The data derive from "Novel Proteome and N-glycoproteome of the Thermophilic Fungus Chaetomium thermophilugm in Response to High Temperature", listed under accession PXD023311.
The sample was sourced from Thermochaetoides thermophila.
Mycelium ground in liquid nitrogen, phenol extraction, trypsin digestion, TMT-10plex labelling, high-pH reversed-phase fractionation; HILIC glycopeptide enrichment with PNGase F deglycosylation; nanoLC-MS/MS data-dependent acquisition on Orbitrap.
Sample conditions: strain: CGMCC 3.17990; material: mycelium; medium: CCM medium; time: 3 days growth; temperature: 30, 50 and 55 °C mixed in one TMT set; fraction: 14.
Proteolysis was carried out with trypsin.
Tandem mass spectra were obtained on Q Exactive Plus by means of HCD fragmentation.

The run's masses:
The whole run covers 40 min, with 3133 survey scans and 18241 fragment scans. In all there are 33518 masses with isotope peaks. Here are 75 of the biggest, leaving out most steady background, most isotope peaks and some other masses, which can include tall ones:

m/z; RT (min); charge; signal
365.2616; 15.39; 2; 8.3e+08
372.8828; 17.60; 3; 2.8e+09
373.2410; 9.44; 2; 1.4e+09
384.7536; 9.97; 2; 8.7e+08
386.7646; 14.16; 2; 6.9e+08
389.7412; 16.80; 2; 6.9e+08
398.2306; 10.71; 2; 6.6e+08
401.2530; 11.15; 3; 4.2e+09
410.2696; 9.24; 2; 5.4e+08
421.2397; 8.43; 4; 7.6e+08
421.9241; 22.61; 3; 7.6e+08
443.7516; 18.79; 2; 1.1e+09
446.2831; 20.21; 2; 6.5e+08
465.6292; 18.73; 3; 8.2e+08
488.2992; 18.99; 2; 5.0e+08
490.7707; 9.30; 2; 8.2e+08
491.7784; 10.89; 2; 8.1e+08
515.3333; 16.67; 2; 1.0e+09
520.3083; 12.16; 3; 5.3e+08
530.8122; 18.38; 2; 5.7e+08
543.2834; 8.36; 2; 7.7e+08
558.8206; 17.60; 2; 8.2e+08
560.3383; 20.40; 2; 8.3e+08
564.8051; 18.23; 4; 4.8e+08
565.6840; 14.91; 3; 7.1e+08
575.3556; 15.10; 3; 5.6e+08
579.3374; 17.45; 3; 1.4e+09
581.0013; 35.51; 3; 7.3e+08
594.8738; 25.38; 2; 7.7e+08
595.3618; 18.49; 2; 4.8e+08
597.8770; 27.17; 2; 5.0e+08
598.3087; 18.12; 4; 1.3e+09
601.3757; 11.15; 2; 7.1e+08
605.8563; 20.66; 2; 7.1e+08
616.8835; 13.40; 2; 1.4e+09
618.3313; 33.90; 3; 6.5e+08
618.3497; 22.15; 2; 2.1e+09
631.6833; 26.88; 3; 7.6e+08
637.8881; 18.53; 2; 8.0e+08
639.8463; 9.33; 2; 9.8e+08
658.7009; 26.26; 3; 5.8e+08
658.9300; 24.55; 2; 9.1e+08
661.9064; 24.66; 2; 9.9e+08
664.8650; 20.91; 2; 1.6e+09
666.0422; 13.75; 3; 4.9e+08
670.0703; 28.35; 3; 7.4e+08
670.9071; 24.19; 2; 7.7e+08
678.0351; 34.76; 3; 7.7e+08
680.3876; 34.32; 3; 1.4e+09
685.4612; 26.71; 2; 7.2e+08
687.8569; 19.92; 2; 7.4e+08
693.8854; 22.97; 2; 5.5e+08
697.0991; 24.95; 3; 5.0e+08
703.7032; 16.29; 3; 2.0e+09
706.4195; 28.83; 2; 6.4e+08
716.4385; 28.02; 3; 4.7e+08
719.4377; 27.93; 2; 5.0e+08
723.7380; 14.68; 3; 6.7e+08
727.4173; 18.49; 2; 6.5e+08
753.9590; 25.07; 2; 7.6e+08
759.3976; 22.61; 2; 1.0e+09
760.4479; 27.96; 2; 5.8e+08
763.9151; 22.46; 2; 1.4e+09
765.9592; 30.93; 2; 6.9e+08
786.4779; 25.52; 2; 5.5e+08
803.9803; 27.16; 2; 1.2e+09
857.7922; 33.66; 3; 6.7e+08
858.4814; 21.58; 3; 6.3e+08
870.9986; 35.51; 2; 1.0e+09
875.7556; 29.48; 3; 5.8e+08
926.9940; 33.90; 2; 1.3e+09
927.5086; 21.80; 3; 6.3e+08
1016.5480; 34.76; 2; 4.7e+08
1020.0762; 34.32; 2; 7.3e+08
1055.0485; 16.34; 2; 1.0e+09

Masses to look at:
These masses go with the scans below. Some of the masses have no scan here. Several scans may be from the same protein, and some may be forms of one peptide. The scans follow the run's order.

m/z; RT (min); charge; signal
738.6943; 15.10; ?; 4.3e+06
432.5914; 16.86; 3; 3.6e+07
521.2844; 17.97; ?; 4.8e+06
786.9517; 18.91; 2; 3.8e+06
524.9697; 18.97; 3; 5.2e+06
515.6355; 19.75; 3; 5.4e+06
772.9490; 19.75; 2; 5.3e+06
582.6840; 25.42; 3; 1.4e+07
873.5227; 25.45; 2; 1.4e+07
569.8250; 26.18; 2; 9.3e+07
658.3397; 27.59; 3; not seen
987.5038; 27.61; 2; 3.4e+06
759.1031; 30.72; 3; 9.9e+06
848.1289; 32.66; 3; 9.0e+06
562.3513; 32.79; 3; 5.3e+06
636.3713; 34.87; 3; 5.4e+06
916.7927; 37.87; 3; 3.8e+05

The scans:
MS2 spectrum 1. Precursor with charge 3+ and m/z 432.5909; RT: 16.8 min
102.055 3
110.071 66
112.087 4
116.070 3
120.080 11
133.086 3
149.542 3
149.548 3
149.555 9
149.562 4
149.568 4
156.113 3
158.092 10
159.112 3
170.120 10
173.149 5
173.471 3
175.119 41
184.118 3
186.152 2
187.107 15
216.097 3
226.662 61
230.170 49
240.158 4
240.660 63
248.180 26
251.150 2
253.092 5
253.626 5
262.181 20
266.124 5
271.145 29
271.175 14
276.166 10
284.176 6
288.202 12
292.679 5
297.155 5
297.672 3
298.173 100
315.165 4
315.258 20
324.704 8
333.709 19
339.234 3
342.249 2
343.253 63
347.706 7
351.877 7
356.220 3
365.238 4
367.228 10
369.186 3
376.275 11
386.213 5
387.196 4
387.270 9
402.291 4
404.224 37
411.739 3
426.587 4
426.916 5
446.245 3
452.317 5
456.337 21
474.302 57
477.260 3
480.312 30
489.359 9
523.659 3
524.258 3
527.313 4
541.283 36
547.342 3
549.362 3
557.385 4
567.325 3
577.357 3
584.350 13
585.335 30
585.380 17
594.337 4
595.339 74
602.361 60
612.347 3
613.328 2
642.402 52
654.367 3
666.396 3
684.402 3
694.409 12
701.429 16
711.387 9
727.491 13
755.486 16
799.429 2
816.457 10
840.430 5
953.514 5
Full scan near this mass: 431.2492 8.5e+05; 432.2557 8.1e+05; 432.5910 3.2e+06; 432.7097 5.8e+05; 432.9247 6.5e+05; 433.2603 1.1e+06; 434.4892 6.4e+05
Assignment: (+229.16)-LHDVQSVLR
Match confidence: 99%
From: V-type proton ATPase subunit a (CTHT_0006730, G0RYH7, Chaetomium thermophilum)
Peak identities:
110.07 H immonium
112.09 R-NH3 immonium
158.09 y1-NH3
159.11 int(SV-CO)
175.12 y1
187.11 int(SV)
216.10 int(QS)
230.17 cleaved tag
240.66 b2 2+
253.09 int(HD)
271.18 y2-NH3
288.20 y2
292.68 y5-H2O 2+
297.16 int(VQS-H2O)
298.17 b3 2+
315.17 int(VQS)
315.26 a1
343.25 b1
347.71 b4 2+
387.27 y3
411.74 b5 2+
426.59 prec-H2O 3+
426.92 prec-NH3 3+
446.25 b6-H2O 2+
452.32 a2
474.30 y4
477.26 y8 2+
480.31 b2
584.35 y5-H2O
585.34 y5-NH3
595.34 b3
602.36 y5
684.40 y6-NH3
694.41 b4
701.43 y6
799.43 y7-NH3
816.46 y7
953.51 y8

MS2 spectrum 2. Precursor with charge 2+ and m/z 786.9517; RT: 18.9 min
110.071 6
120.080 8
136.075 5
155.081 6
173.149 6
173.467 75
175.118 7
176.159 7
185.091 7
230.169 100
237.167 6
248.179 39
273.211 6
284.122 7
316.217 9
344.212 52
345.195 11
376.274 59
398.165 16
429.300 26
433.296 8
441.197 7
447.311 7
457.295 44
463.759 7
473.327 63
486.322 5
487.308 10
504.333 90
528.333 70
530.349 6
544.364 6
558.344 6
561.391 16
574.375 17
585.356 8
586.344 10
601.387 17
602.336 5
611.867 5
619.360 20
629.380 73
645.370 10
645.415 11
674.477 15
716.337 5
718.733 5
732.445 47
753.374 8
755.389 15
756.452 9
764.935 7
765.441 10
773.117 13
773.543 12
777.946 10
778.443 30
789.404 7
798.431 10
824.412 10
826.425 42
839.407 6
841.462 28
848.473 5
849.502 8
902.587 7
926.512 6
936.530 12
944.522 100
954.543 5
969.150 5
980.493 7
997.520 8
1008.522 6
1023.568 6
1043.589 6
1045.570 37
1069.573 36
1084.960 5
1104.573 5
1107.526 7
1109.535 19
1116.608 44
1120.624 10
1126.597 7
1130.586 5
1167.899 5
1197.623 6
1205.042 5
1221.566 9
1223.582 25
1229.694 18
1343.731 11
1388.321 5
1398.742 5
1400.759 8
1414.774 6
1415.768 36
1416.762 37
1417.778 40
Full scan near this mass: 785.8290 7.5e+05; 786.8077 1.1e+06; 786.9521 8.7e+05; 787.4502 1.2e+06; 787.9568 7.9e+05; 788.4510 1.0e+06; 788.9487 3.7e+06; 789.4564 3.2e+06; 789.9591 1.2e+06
Assignment: (+229.16)-NIATPDLDQK(+229.16)
Match confidence: 99%
From: AP complex subunit beta (CTHT_0019150, G0S302, Chaetomium thermophilum)
Peak identities:
230.17 cleaved tag
316.22 a1
344.21 b1
376.27 y1
429.30 a2
441.20 int(PDLD)
457.30 b2
463.76 y6-H2O 2+
486.32 y2-H2O
487.31 y2-NH3
504.33 y2
528.33 b3
601.39 a4
602.34 y3-NH3
619.36 y3
629.38 b4
732.45 y4
777.95 prec-H2O 2+
778.44 prec-NH3 2+
841.46 b6
926.51 y6-H2O
936.53 b7-H2O
944.52 y6
954.54 b7
1045.57 y7
1069.57 b8
1116.61 y8
1197.62 b9
1229.69 y9

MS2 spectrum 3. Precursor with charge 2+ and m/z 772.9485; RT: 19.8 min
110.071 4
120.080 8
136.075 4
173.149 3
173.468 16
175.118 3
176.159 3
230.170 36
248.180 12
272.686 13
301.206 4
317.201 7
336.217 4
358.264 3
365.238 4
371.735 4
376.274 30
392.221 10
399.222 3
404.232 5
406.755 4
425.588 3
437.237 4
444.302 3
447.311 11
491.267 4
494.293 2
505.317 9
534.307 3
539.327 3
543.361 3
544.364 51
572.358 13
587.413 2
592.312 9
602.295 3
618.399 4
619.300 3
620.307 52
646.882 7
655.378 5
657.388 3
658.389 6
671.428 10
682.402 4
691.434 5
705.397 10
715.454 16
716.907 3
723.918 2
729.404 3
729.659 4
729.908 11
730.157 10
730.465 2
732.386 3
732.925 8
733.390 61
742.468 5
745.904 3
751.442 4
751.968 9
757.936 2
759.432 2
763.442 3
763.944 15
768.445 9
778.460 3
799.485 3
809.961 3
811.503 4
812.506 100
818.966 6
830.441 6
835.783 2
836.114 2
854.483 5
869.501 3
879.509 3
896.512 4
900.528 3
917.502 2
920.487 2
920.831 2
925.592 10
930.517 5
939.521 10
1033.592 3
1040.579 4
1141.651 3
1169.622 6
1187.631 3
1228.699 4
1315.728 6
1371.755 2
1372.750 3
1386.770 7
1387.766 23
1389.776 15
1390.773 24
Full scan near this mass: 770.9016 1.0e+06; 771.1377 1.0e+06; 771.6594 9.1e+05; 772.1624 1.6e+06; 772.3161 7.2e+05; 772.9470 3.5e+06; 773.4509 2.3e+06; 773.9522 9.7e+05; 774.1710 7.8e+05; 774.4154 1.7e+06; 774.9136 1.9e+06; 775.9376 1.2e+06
Assignment: (+229.16)-SSSELPPLEK(+229.16)
Match confidence: 99%
From: Protein PAL1 (CTHT_0007960, G0RZX4, Chaetomium thermophilum)
Peak identities:
230.17 cleaved tag
317.20 b1
358.26 y1-H2O
376.27 y1
404.23 b2
406.76 y5 2+
437.24 int(ELPP)
491.27 b3
505.32 y2
592.31 a4
602.30 b4-H2O
618.40 y3
620.31 b4
705.40 a5
715.45 y4
733.39 b5
763.94 prec-H2O 2+
812.51 y5
830.44 b6
925.59 y6
1040.58 b8
1169.62 b9
1228.70 y9

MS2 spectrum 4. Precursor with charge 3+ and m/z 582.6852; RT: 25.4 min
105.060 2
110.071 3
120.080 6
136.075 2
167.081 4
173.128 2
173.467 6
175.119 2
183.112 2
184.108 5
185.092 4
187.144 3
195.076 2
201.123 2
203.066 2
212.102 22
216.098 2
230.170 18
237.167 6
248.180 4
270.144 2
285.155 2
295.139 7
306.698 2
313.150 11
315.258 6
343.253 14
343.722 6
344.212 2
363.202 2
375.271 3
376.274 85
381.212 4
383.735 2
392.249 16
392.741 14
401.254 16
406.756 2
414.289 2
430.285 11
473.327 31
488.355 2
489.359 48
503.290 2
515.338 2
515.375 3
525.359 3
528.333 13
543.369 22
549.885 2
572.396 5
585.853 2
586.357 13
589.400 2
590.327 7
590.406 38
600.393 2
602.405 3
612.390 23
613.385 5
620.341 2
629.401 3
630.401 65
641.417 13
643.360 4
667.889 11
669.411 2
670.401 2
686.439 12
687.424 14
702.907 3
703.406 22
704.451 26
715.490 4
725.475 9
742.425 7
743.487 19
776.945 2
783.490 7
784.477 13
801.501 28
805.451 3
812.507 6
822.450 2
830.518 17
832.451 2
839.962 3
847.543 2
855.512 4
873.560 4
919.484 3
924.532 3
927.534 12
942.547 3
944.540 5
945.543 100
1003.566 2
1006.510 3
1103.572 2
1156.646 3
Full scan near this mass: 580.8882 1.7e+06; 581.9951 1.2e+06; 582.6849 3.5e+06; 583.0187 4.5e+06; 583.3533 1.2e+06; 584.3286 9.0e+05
Assignment: (+229.16)-ISLSISDPNTIK(+229.16)
Match confidence: 99%
From: Uncharacterized protein (CTHT_0057610, G0SCL0, Chaetomium thermophilum)
Peak identities:
173.13 int(SL-CO)
183.11 int(SL-H2O)
184.11 int(PN-CO)
201.12 int(SL)
203.07 int(SD)
212.10 int(PN)
216.10 int(NT)
230.17 cleaved tag
295.14 int(PNT-H2O)
313.15 int(PNT)
315.26 a1
343.25 b1
343.72 y4-H2O 2+
344.21 y4-NH3 2+
376.27 y1
392.25 y5-H2O 2+
392.74 y5-NH3 2+
401.25 y5 2+
430.29 b2
489.36 y2
515.38 a3
525.36 b3-H2O
543.37 b3
572.40 y3-H2O
590.41 y3
602.41 a4
612.39 b4-H2O
630.40 b4
686.44 y4-H2O
687.42 y4-NH3
704.45 y4
715.49 a5
725.48 b5-H2O
743.49 b5
783.49 y5-H2O
784.48 y5-NH3
801.50 y5
812.51 b6-H2O
830.52 b6
927.53 b7-H2O
945.54 b7
1003.57 y7
1156.65 b9

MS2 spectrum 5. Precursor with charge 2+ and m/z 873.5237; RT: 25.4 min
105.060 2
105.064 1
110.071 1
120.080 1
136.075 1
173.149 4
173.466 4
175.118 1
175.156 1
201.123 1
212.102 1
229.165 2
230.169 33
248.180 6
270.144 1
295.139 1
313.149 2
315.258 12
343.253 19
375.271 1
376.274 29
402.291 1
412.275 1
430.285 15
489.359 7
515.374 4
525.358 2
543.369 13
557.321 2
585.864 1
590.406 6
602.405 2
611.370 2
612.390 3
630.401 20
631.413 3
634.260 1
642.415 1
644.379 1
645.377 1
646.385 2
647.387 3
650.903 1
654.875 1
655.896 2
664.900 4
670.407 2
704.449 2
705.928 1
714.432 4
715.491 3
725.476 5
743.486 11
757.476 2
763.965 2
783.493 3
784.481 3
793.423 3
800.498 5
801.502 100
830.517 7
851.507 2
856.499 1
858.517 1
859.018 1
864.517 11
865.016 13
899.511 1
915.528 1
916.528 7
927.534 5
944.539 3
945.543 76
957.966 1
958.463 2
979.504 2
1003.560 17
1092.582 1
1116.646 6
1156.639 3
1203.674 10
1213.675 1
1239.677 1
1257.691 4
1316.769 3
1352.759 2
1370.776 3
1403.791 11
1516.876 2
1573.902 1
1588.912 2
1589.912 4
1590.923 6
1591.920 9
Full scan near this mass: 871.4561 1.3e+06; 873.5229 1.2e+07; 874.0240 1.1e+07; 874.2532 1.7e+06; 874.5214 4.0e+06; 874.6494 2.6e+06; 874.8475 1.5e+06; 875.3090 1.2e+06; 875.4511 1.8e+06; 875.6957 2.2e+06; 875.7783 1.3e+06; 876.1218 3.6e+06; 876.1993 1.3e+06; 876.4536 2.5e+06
The same neutral mass as scan 4, at another charge and at about the same time. The peaks in common include that scan's b7, b9, y1, y2, y3, y4, y5 and y7.
Assignment: (+229.16)-ISLSISDPNTIK(+229.16)
Match confidence: 99%
From: Uncharacterized protein (CTHT_0057610, G0SCL0, Chaetomium thermophilum)
Peak identities:
201.12 int(SL)
212.10 int(PN)
230.17 cleaved tag
295.14 int(PNT-H2O)
313.15 int(PNT)
315.26 a1
343.25 b1
376.27 y1
402.29 a2
412.28 b2-H2O
430.29 b2
489.36 y2
515.37 a3
525.36 b3-H2O
543.37 b3
590.41 y3
602.41 a4
612.39 b4-H2O
630.40 b4
704.45 y4
715.49 a5
725.48 b5-H2O
743.49 b5
783.49 y5-H2O
784.48 y5-NH3
801.50 y5
830.52 b6
864.52 prec-H2O 2+
865.02 prec-NH3 2+
916.53 y6
927.53 b7-H2O
945.54 b7
1003.56 y7
1116.65 y8
1156.64 b9
1203.67 y9
1239.68 b10-H2O
1257.69 b10
1316.77 y10
1352.76 b11-H2O
1370.78 b11
1403.79 y11

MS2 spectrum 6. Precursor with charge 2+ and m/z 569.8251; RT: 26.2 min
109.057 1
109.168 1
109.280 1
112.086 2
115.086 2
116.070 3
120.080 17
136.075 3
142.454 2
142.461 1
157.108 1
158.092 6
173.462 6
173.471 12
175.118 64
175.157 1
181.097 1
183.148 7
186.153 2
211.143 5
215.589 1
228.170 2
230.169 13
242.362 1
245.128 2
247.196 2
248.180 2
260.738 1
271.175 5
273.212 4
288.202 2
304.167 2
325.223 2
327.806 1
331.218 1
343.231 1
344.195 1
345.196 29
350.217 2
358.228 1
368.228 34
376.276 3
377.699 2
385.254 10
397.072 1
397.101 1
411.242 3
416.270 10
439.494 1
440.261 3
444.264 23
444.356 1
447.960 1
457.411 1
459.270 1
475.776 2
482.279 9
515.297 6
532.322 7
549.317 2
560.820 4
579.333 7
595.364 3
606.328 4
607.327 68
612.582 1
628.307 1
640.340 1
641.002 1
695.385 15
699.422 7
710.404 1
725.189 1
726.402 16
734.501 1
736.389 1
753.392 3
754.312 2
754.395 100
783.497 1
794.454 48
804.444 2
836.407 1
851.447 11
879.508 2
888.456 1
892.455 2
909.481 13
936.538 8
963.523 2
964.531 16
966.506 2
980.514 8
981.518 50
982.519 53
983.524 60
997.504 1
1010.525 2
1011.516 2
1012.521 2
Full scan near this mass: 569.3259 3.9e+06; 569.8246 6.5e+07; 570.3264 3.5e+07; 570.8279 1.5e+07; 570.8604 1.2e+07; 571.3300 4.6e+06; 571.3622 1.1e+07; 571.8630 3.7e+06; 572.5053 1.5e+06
Assignment: (+229.16)-DVYFPLR
Match confidence: 99%
From: Trehalase (CTHT_0056580, G0SCB0, Chaetomium thermophilum)
Peak identities:
112.09 R-NH3 immonium
120.08 F immonium
136.08 Y immonium
157.11 y1-H2O
158.09 y1-NH3
175.12 y1
183.15 int(PL-CO)
211.14 int(PL)
230.17 cleaved tag
245.13 int(FP)
271.18 y2-NH3
288.20 y2
345.20 b1
368.23 y3-NH3
385.25 y3
416.27 a2
444.26 b2
515.30 y4-NH3
532.32 y4
560.82 prec-H2O 2+
579.33 a3
607.33 b3
695.39 y5
726.40 a4
736.39 b4-H2O
754.40 b4
794.45 y6
851.45 b5
936.54 a6
964.53 b6

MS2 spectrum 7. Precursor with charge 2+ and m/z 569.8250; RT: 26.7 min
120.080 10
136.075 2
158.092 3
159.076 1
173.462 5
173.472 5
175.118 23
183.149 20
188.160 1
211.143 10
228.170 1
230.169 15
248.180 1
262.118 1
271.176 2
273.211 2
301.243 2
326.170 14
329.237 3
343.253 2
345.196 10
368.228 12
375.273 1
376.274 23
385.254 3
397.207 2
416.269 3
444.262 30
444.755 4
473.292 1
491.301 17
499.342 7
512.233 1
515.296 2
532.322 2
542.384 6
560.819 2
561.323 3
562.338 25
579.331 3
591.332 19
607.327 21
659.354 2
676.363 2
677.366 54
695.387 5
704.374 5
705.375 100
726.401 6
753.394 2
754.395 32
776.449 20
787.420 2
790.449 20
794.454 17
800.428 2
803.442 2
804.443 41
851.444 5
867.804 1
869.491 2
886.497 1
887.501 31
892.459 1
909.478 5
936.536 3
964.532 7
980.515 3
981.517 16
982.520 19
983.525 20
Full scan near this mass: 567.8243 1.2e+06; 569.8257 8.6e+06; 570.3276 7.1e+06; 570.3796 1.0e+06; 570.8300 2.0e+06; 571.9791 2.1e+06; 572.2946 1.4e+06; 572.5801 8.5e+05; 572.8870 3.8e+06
Same precursor as scan 6. The peaks in common include scan 6's b4, b5, b6, y1, y3, y4, y5 and y6.
Assignment: (+229.16)-DVYFPLR
Match confidence: 98%
From: Trehalase (CTHT_0056580, G0SCB0, Chaetomium thermophilum)
Peak identities:
120.08 F immonium
136.08 Y immonium
158.09 y1-NH3
175.12 y1
230.17 cleaved tag
271.18 y2-NH3
345.20 b1
368.23 y3-NH3
385.25 y3
416.27 a2
444.26 b2
515.30 y4-NH3
532.32 y4
560.82 prec-H2O 2+
579.33 a3
607.33 b3
695.39 y5
726.40 a4
754.40 b4
794.45 y6
851.44 b5
936.54 a6
964.53 b6

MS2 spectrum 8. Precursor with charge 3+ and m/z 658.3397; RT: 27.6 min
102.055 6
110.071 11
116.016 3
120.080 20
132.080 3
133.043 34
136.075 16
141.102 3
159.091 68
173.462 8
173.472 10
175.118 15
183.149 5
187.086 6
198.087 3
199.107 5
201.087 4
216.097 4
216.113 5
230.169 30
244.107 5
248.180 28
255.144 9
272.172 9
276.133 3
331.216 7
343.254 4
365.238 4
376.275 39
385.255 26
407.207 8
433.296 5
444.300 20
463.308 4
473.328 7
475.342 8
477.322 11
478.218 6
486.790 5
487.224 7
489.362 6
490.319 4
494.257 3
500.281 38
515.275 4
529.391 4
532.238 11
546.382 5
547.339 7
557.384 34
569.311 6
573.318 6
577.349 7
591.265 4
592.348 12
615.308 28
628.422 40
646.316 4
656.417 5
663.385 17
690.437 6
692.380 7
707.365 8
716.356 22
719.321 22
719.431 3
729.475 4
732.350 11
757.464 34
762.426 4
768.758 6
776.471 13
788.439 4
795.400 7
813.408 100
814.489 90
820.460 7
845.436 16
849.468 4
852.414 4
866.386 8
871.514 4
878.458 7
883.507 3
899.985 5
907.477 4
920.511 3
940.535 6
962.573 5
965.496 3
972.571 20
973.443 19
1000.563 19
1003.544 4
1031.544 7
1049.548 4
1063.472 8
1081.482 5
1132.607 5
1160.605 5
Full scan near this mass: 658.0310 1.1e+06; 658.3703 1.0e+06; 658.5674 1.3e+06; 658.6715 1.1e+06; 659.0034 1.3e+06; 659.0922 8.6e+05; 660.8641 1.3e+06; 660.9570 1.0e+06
Assignment: (+229.16)-TLIAEGWC(+57.02)PTN(+0.98)DLPR
Match confidence: 99%
From: V-type proton ATPase subunit a (CTHT_0006730, G0RYH7, Chaetomium thermophilum)
Peak identities:
102.06 E immonium
133.04 C(cam) immonium
159.09 W immonium
175.12 y1
199.11 int(PT)
201.09 int(AE)
216.11 int(GW-CO)
230.17 cleaved tag
244.11 int(GW)
255.14 y2-NH3
272.17 y2
331.22 b1
385.26 y3
407.21 y7 2+
444.30 b2
478.22 y8-H2O 2+
487.22 y8 2+
500.28 y4
529.39 a3
557.38 b3
615.31 y5
628.42 b4
716.36 y6
757.46 b5
795.40 y7-H2O
813.41 y7
814.49 b6
972.57 a7
973.44 y8
1000.56 b7
1132.61 a8
1160.61 b8

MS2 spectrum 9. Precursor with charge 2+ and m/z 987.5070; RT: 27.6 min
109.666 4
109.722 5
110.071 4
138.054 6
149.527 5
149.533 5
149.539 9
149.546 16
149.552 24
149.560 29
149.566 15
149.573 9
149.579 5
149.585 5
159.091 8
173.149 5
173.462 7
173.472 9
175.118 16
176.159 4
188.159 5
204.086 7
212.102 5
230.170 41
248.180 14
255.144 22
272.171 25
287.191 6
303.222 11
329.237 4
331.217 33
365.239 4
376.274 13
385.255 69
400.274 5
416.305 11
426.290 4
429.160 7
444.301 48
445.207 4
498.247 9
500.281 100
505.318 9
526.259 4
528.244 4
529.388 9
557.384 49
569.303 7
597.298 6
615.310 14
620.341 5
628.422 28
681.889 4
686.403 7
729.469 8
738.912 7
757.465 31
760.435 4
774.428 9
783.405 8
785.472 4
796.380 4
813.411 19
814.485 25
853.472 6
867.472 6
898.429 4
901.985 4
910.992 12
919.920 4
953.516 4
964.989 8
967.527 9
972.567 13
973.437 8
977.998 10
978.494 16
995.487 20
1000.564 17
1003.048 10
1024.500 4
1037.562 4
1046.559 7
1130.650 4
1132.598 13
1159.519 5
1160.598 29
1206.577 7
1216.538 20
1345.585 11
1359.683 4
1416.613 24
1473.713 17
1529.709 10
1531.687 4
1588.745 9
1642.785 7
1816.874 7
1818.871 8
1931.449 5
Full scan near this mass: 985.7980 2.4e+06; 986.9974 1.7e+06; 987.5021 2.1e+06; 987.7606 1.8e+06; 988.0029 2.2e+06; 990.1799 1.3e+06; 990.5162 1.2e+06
Assignment: (+229.16)-TLIAEGWC(+57.02)PTN(+0.98)DLPR picked at isotope +1
Match confidence: 90%
From: V-type proton ATPase subunit a (CTHT_0006730, G0RYH7, Chaetomium thermophilum)
Peak identities:
159.09 W immonium
175.12 y1
230.17 cleaved tag
255.14 y2-NH3
272.17 y2
303.22 a1
331.22 b1
385.26 y3
416.31 a2
426.29 b2-H2O
429.16 int(PTN(+0.98)D)
444.30 b2
500.28 y4
529.39 a3
557.38 b3
597.30 y5-H2O
615.31 y5
628.42 b4
729.47 a5
757.47 b5
796.38 y7-NH3
813.41 y7
814.49 b6
972.57 a7
973.44 y8
978.00 prec-H2O 2+
978.49 prec-NH3 2+
1000.56 b7
1132.60 a8
1159.52 y9
1160.60 b8
1216.54 y10
1345.59 y11
1416.61 y12
1473.71 b11
1529.71 y13
1588.75 b12
1642.79 y14

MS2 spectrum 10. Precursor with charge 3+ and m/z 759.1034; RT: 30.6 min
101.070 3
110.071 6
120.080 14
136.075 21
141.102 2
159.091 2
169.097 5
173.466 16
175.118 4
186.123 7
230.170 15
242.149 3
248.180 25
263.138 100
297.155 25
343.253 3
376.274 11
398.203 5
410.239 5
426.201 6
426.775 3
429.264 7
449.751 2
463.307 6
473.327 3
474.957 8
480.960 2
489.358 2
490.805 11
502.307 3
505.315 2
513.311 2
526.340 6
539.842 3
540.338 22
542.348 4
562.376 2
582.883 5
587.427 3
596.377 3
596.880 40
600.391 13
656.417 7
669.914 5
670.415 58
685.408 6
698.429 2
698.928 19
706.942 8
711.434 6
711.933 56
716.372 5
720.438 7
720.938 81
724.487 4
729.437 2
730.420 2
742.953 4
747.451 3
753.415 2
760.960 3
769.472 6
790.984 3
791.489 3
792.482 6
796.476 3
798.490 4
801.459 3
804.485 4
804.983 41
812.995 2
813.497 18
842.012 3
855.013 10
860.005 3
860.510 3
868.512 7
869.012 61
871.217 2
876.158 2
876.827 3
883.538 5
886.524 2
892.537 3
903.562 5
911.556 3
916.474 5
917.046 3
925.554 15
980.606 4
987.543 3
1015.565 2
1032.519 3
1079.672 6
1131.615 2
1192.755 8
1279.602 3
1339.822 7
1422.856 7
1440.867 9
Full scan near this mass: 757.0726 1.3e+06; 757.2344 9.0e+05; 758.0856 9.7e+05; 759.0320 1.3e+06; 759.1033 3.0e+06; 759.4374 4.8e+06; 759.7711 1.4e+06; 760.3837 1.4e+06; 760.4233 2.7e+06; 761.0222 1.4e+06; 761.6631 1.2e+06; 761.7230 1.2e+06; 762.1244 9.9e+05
Assignment: (+229.16)-K(+229.16)HQQVLFTPAQLYPF
Match confidence: 99%
From: Trehalase (CTHT_0056580, G0SCB0, Chaetomium thermophilum)
Peak identities:
101.07 Q immonium
110.07 H immonium
120.08 F immonium
136.08 Y immonium
141.10 int(PA-CO)
169.10 int(PA)
230.17 cleaved tag
242.15 int(QL)
263.14 y2
297.16 int(PAQ)
398.20 int(TPAQ)
410.24 int(PAQL)
426.20 y3
426.78 b3 2+
490.81 b4 2+
540.34 b5 2+
587.43 b1
596.88 b6 2+
670.42 b7 2+
711.93 b8-H2O 2+
720.94 b8 2+
724.49 b2
769.47 b9 2+
796.48 b10-NH3 2+
804.98 b10 2+
860.01 b11-H2O 2+
860.51 b11-H2O 2+ M+1
869.01 b11 2+
917.05 b12-NH3 2+
925.55 b12 2+
980.61 b4
1079.67 b5
1192.76 b6
1339.82 b7
1422.86 b8-H2O
1440.87 b8

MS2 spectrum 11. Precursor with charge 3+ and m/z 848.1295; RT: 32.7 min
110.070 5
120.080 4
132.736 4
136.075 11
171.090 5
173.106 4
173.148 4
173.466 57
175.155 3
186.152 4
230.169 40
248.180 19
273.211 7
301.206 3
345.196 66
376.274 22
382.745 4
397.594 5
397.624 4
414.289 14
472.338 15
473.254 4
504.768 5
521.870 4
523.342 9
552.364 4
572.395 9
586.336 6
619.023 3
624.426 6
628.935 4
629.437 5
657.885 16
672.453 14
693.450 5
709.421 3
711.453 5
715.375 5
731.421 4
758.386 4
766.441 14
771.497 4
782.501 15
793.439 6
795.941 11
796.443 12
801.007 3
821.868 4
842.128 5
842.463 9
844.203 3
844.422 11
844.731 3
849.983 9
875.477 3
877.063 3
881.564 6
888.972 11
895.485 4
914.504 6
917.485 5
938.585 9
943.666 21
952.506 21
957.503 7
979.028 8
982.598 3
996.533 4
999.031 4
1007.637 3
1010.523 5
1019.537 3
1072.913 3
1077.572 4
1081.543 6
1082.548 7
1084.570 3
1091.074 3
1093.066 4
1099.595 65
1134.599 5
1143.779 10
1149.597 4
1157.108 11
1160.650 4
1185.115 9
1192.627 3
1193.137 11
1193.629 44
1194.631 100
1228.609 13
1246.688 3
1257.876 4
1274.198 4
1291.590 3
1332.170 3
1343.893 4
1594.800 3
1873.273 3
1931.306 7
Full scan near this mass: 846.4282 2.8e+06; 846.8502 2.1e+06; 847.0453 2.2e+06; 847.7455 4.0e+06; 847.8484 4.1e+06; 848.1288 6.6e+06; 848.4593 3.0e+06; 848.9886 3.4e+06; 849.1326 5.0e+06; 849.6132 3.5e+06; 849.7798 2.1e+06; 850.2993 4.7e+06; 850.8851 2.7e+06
Assignment: (+229.16)-N(+0.98)GAIEELK(+229.16)FEGEGWFK(+229.16)
Match confidence: 99%
From: Uncharacterized protein (CTHT_0057610, G0SCL0, Chaetomium thermophilum)
Peak identities:
120.08 F immonium
230.17 cleaved tag
345.20 b1
376.27 y1
473.25 b3
523.34 y2
586.34 b4
657.89 b8 2+
709.42 y3
715.38 b5
731.42 b9 2+
766.44 y4
793.44 y9 2+
795.94 b10 2+
796.44 b10 2+ M+1
842.13 prec-H2O 3+
842.46 prec-H2O 3+ M+1
844.42 b6
849.98 y10 2+
888.97 b12 2+
895.49 y5
914.50 y11 2+
917.49 b13 2+
952.51 y6
957.50 b7
979.03 y12 2+
1010.52 b14 2+
1081.54 y7
1082.55 y7 M+1
1091.07 y15-NH3 2+
1099.60 y15 2+
1228.61 y8

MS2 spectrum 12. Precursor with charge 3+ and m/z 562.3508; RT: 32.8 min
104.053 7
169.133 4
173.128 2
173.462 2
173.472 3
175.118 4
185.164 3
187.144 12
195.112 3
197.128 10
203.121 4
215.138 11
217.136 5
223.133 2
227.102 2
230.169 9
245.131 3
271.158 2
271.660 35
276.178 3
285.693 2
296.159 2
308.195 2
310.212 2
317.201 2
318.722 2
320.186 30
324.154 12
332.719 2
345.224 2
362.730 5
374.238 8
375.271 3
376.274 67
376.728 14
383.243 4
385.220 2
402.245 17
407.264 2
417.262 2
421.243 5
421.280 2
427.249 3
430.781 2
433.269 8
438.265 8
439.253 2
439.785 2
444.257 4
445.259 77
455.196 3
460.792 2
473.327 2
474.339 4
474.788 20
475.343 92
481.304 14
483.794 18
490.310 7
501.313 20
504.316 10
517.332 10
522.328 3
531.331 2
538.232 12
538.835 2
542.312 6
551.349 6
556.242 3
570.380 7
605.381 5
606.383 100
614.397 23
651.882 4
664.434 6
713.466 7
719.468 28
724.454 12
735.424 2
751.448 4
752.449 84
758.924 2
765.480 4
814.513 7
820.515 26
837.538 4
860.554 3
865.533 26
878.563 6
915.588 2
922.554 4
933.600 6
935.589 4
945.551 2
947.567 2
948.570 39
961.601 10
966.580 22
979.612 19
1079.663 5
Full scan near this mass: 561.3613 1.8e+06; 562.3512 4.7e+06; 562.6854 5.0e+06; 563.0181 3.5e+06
Assignment: (+229.16)-SQPPLLTLMVK(+229.16)
Match confidence: 99%
From: Trehalase (CTHT_0056580, G0SCB0, Chaetomium thermophilum)
Peak identities:
104.05 M immonium
187.14 int(LT-CO)
195.11 int(PP)
197.13 int(LT-H2O)
215.14 int(LT)
217.14 int(LM-CO)
230.17 cleaved tag
245.13 int(LM)
308.20 int(PPL)
317.20 b1
376.27 y1
402.25 y5-NH3 2+
417.26 a2
421.28 int(PPLL)
427.25 b2-H2O
445.26 b2
475.34 y2
522.33 int(PPLLT)
542.31 b3
606.38 y3
719.47 y4
724.45 a5
735.42 b5-NH3
752.45 b5
820.52 y5
837.54 a6
865.53 b6
915.59 y6-H2O
933.60 y6
948.57 b7-H2O
966.58 b7
1079.66 b8

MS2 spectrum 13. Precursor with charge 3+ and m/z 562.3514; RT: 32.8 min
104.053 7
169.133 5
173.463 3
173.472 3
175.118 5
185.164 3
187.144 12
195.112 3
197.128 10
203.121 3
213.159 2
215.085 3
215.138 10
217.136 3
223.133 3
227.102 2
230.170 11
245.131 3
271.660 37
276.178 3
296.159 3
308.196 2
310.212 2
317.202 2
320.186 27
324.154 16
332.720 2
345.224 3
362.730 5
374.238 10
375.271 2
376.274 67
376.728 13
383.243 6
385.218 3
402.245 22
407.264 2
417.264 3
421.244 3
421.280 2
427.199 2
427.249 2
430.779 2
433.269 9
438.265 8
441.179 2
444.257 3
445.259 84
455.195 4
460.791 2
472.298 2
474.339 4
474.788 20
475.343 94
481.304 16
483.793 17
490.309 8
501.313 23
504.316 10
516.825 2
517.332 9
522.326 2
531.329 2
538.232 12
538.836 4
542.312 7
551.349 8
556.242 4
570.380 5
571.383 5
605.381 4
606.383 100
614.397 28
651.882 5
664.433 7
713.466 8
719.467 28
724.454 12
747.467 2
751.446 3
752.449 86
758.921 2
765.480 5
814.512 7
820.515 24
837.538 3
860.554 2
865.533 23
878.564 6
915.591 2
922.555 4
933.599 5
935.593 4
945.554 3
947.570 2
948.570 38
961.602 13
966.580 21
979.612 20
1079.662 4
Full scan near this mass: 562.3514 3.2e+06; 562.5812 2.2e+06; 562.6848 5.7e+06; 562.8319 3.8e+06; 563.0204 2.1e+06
Same precursor as scan 12 and at about the same time. The peaks in common include scan 12's b7, b8, y1, y2, y3, y4, y5 and y6.
Assignment: (+229.16)-SQPPLLTLMVK(+229.16)
Match confidence: 99%
From: Trehalase (CTHT_0056580, G0SCB0, Chaetomium thermophilum)
Peak identities:
104.05 M immonium
187.14 int(LT-CO)
195.11 int(PP)
197.13 int(LT-H2O)
215.14 int(LT)
217.14 int(LM-CO)
230.17 cleaved tag
245.13 int(LM)
308.20 int(PPL)
317.20 b1
376.27 y1
402.25 y5-NH3 2+
417.26 a2
421.28 int(PPLL)
427.25 b2-H2O
445.26 b2
475.34 y2
522.33 int(PPLLT)
542.31 b3
606.38 y3
719.47 y4
724.45 a5
752.45 b5
820.52 y5
837.54 a6
865.53 b6
915.59 y6-H2O
933.60 y6
948.57 b7-H2O
966.58 b7
1079.66 b8

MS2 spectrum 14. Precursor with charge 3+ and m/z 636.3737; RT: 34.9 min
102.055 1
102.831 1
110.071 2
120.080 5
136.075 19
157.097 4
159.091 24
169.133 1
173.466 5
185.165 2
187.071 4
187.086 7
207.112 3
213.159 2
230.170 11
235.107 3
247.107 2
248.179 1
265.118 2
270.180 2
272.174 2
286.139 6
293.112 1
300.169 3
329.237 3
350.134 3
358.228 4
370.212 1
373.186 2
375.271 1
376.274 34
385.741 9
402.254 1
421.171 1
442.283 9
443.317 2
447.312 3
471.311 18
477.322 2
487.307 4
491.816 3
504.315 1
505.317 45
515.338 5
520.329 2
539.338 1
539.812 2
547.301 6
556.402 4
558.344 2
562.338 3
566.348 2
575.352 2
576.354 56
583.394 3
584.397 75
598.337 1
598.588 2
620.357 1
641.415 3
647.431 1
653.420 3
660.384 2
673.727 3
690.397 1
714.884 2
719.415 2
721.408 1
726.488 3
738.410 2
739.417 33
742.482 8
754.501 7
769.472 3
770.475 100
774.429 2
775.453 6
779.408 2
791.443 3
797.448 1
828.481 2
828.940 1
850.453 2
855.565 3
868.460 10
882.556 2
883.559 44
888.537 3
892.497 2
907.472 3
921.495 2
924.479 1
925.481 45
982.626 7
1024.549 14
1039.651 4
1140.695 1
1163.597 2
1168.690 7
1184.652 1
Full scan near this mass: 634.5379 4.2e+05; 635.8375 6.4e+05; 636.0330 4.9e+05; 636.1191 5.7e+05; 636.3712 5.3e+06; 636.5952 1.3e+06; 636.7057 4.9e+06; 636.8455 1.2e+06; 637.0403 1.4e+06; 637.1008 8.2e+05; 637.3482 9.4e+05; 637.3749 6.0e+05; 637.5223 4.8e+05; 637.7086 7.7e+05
Assignment: (+229.16)-GALIWIVGEYAEK(+229.16)
Match confidence: 99%
From: AP complex subunit beta (CTHT_0019150, G0S302, Chaetomium thermophilum)
Peak identities:
102.06 E immonium
136.08 Y immonium
157.10 int(VG)
159.09 W immonium
185.17 int(IV-CO)
187.07 int(GE)
207.11 int(YA-CO)
213.16 int(IV)
230.17 cleaved tag
235.11 int(YA)
265.12 int(EY-CO)
270.18 int(IVG)
272.17 int(IW-CO)
286.14 int(VGE)
293.11 int(EY)
300.17 int(IW)
350.13 int(GEY)
358.23 b2
370.21 y4 2+
376.27 y1
421.17 int(GEYA)
443.32 a3
471.31 b3
487.31 y2-H2O
505.32 y2
556.40 a4
558.34 y3-H2O
576.35 y3
584.40 b4
721.41 y4-H2O
739.42 y4
742.48 a5
770.48 b5
850.45 y5-H2O
855.57 a6
868.46 y5
883.56 b6
907.47 y6-H2O
925.48 y6
982.63 b7
1024.55 y7
1039.65 b8
1140.70 a9
1168.69 b9

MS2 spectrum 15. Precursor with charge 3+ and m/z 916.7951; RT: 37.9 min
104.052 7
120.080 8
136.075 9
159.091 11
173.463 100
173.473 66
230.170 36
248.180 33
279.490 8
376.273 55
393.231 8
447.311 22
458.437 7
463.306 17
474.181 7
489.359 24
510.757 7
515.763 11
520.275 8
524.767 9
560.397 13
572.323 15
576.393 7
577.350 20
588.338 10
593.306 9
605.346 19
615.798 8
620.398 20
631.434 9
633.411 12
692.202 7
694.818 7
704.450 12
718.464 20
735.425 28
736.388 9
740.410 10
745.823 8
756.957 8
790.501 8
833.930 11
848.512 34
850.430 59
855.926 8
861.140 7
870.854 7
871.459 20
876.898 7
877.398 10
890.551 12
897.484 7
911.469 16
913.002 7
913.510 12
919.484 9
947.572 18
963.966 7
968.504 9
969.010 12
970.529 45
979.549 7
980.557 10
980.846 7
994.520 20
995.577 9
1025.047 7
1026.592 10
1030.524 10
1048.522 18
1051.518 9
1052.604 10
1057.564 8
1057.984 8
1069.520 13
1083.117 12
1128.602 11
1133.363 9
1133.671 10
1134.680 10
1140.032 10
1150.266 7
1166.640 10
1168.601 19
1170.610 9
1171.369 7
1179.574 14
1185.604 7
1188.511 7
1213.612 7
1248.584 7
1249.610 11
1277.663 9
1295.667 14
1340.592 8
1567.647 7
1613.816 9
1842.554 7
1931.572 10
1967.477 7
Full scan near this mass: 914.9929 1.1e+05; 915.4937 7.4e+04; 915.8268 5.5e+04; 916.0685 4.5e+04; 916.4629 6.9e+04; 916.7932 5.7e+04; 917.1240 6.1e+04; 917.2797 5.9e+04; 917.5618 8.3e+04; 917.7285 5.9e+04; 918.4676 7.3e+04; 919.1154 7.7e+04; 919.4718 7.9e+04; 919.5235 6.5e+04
Assignment: (+229.16)-LFDMNPTMC(+57.02)IENGFLDMLK(+229.16) picked at isotope +1
Match confidence: 99%
From: AP complex subunit beta (CTHT_0019150, G0S302, Chaetomium thermophilum)
Peak identities:
104.05 M immonium
120.08 F immonium
230.17 cleaved tag
376.27 y1
489.36 y2
577.35 a3
605.35 b3
620.40 y3
735.43 y4
736.39 b4
848.51 y5
850.43 b5
995.58 y6
1030.52 b7-H2O
1048.52 b7
1052.60 y7
1166.64 y8
1179.57 b8
1277.66 y9-H2O

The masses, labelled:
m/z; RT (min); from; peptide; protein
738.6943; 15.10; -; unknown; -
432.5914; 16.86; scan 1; (+229.16)-LHDVQSVLR; V-type proton ATPase subunit a (G0RYH7)
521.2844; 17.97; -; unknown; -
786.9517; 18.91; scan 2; (+229.16)-NIATPDLDQK(+229.16); AP complex subunit beta (G0S302)
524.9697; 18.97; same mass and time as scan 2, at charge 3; (+229.16)-NIATPDLDQK(+229.16); AP complex subunit beta (G0S302)
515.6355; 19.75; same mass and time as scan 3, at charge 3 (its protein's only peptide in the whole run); (+229.16)-SSSELPPLEK(+229.16); Protein PAL1 (G0RZX4) (rests on one peptide)
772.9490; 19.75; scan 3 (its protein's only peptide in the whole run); (+229.16)-SSSELPPLEK(+229.16); Protein PAL1 (G0RZX4) (rests on one peptide)
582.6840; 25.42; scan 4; (+229.16)-ISLSISDPNTIK(+229.16); Uncharacterized protein (G0SCL0)
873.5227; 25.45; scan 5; (+229.16)-ISLSISDPNTIK(+229.16); Uncharacterized protein (G0SCL0)
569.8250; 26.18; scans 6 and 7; (+229.16)-DVYFPLR; Trehalase (G0SCB0)
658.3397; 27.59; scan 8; (+229.16)-TLIAEGWC(+57.02)PTN(+0.98)DLPR; V-type proton ATPase subunit a (G0RYH7)
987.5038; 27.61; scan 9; (+229.16)-TLIAEGWC(+57.02)PTN(+0.98)DLPR picked at isotope +1; V-type proton ATPase subunit a (G0RYH7)
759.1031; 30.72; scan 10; (+229.16)-K(+229.16)HQQVLFTPAQLYPF; Trehalase (G0SCB0)
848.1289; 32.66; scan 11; (+229.16)-N(+0.98)GAIEELK(+229.16)FEGEGWFK(+229.16); Uncharacterized protein (G0SCL0)
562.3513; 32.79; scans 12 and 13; (+229.16)-SQPPLLTLMVK(+229.16); Trehalase (G0SCB0)
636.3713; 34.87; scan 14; (+229.16)-GALIWIVGEYAEK(+229.16); AP complex subunit beta (G0S302)
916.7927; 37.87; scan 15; (+229.16)-LFDMNPTMC(+57.02)IENGFLDMLK(+229.16) picked at isotope +1; AP complex subunit beta (G0S302)

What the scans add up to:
- Scans 1, 8 and 9: 2 peptides of V-type proton ATPase subunit a (CTHT_0006730, G0RYH7, Chaetomium thermophilum). These scans cover residues 289-297 and 342-356 of its 878 residues.
- Scans 2, 14 and 15: 3 peptides of AP complex subunit beta (CTHT_0019150, G0S302, Chaetomium thermophilum). These scans cover residues 62-71, 153-171 and 448-460 of its 758 residues.
- Scans 4, 5 and 11: 2 peptides of Uncharacterized protein (CTHT_0057610, G0SCL0, Chaetomium thermophilum). These scans cover residues 51-62 and 137-152 of its 206 residues.
- Scans 6, 7, 10, 12 and 13: 3 peptides of Trehalase (CTHT_0056580, G0SCB0, Chaetomium thermophilum). These scans cover residues 227-237, 358-364 and 458-472 of its 709 residues.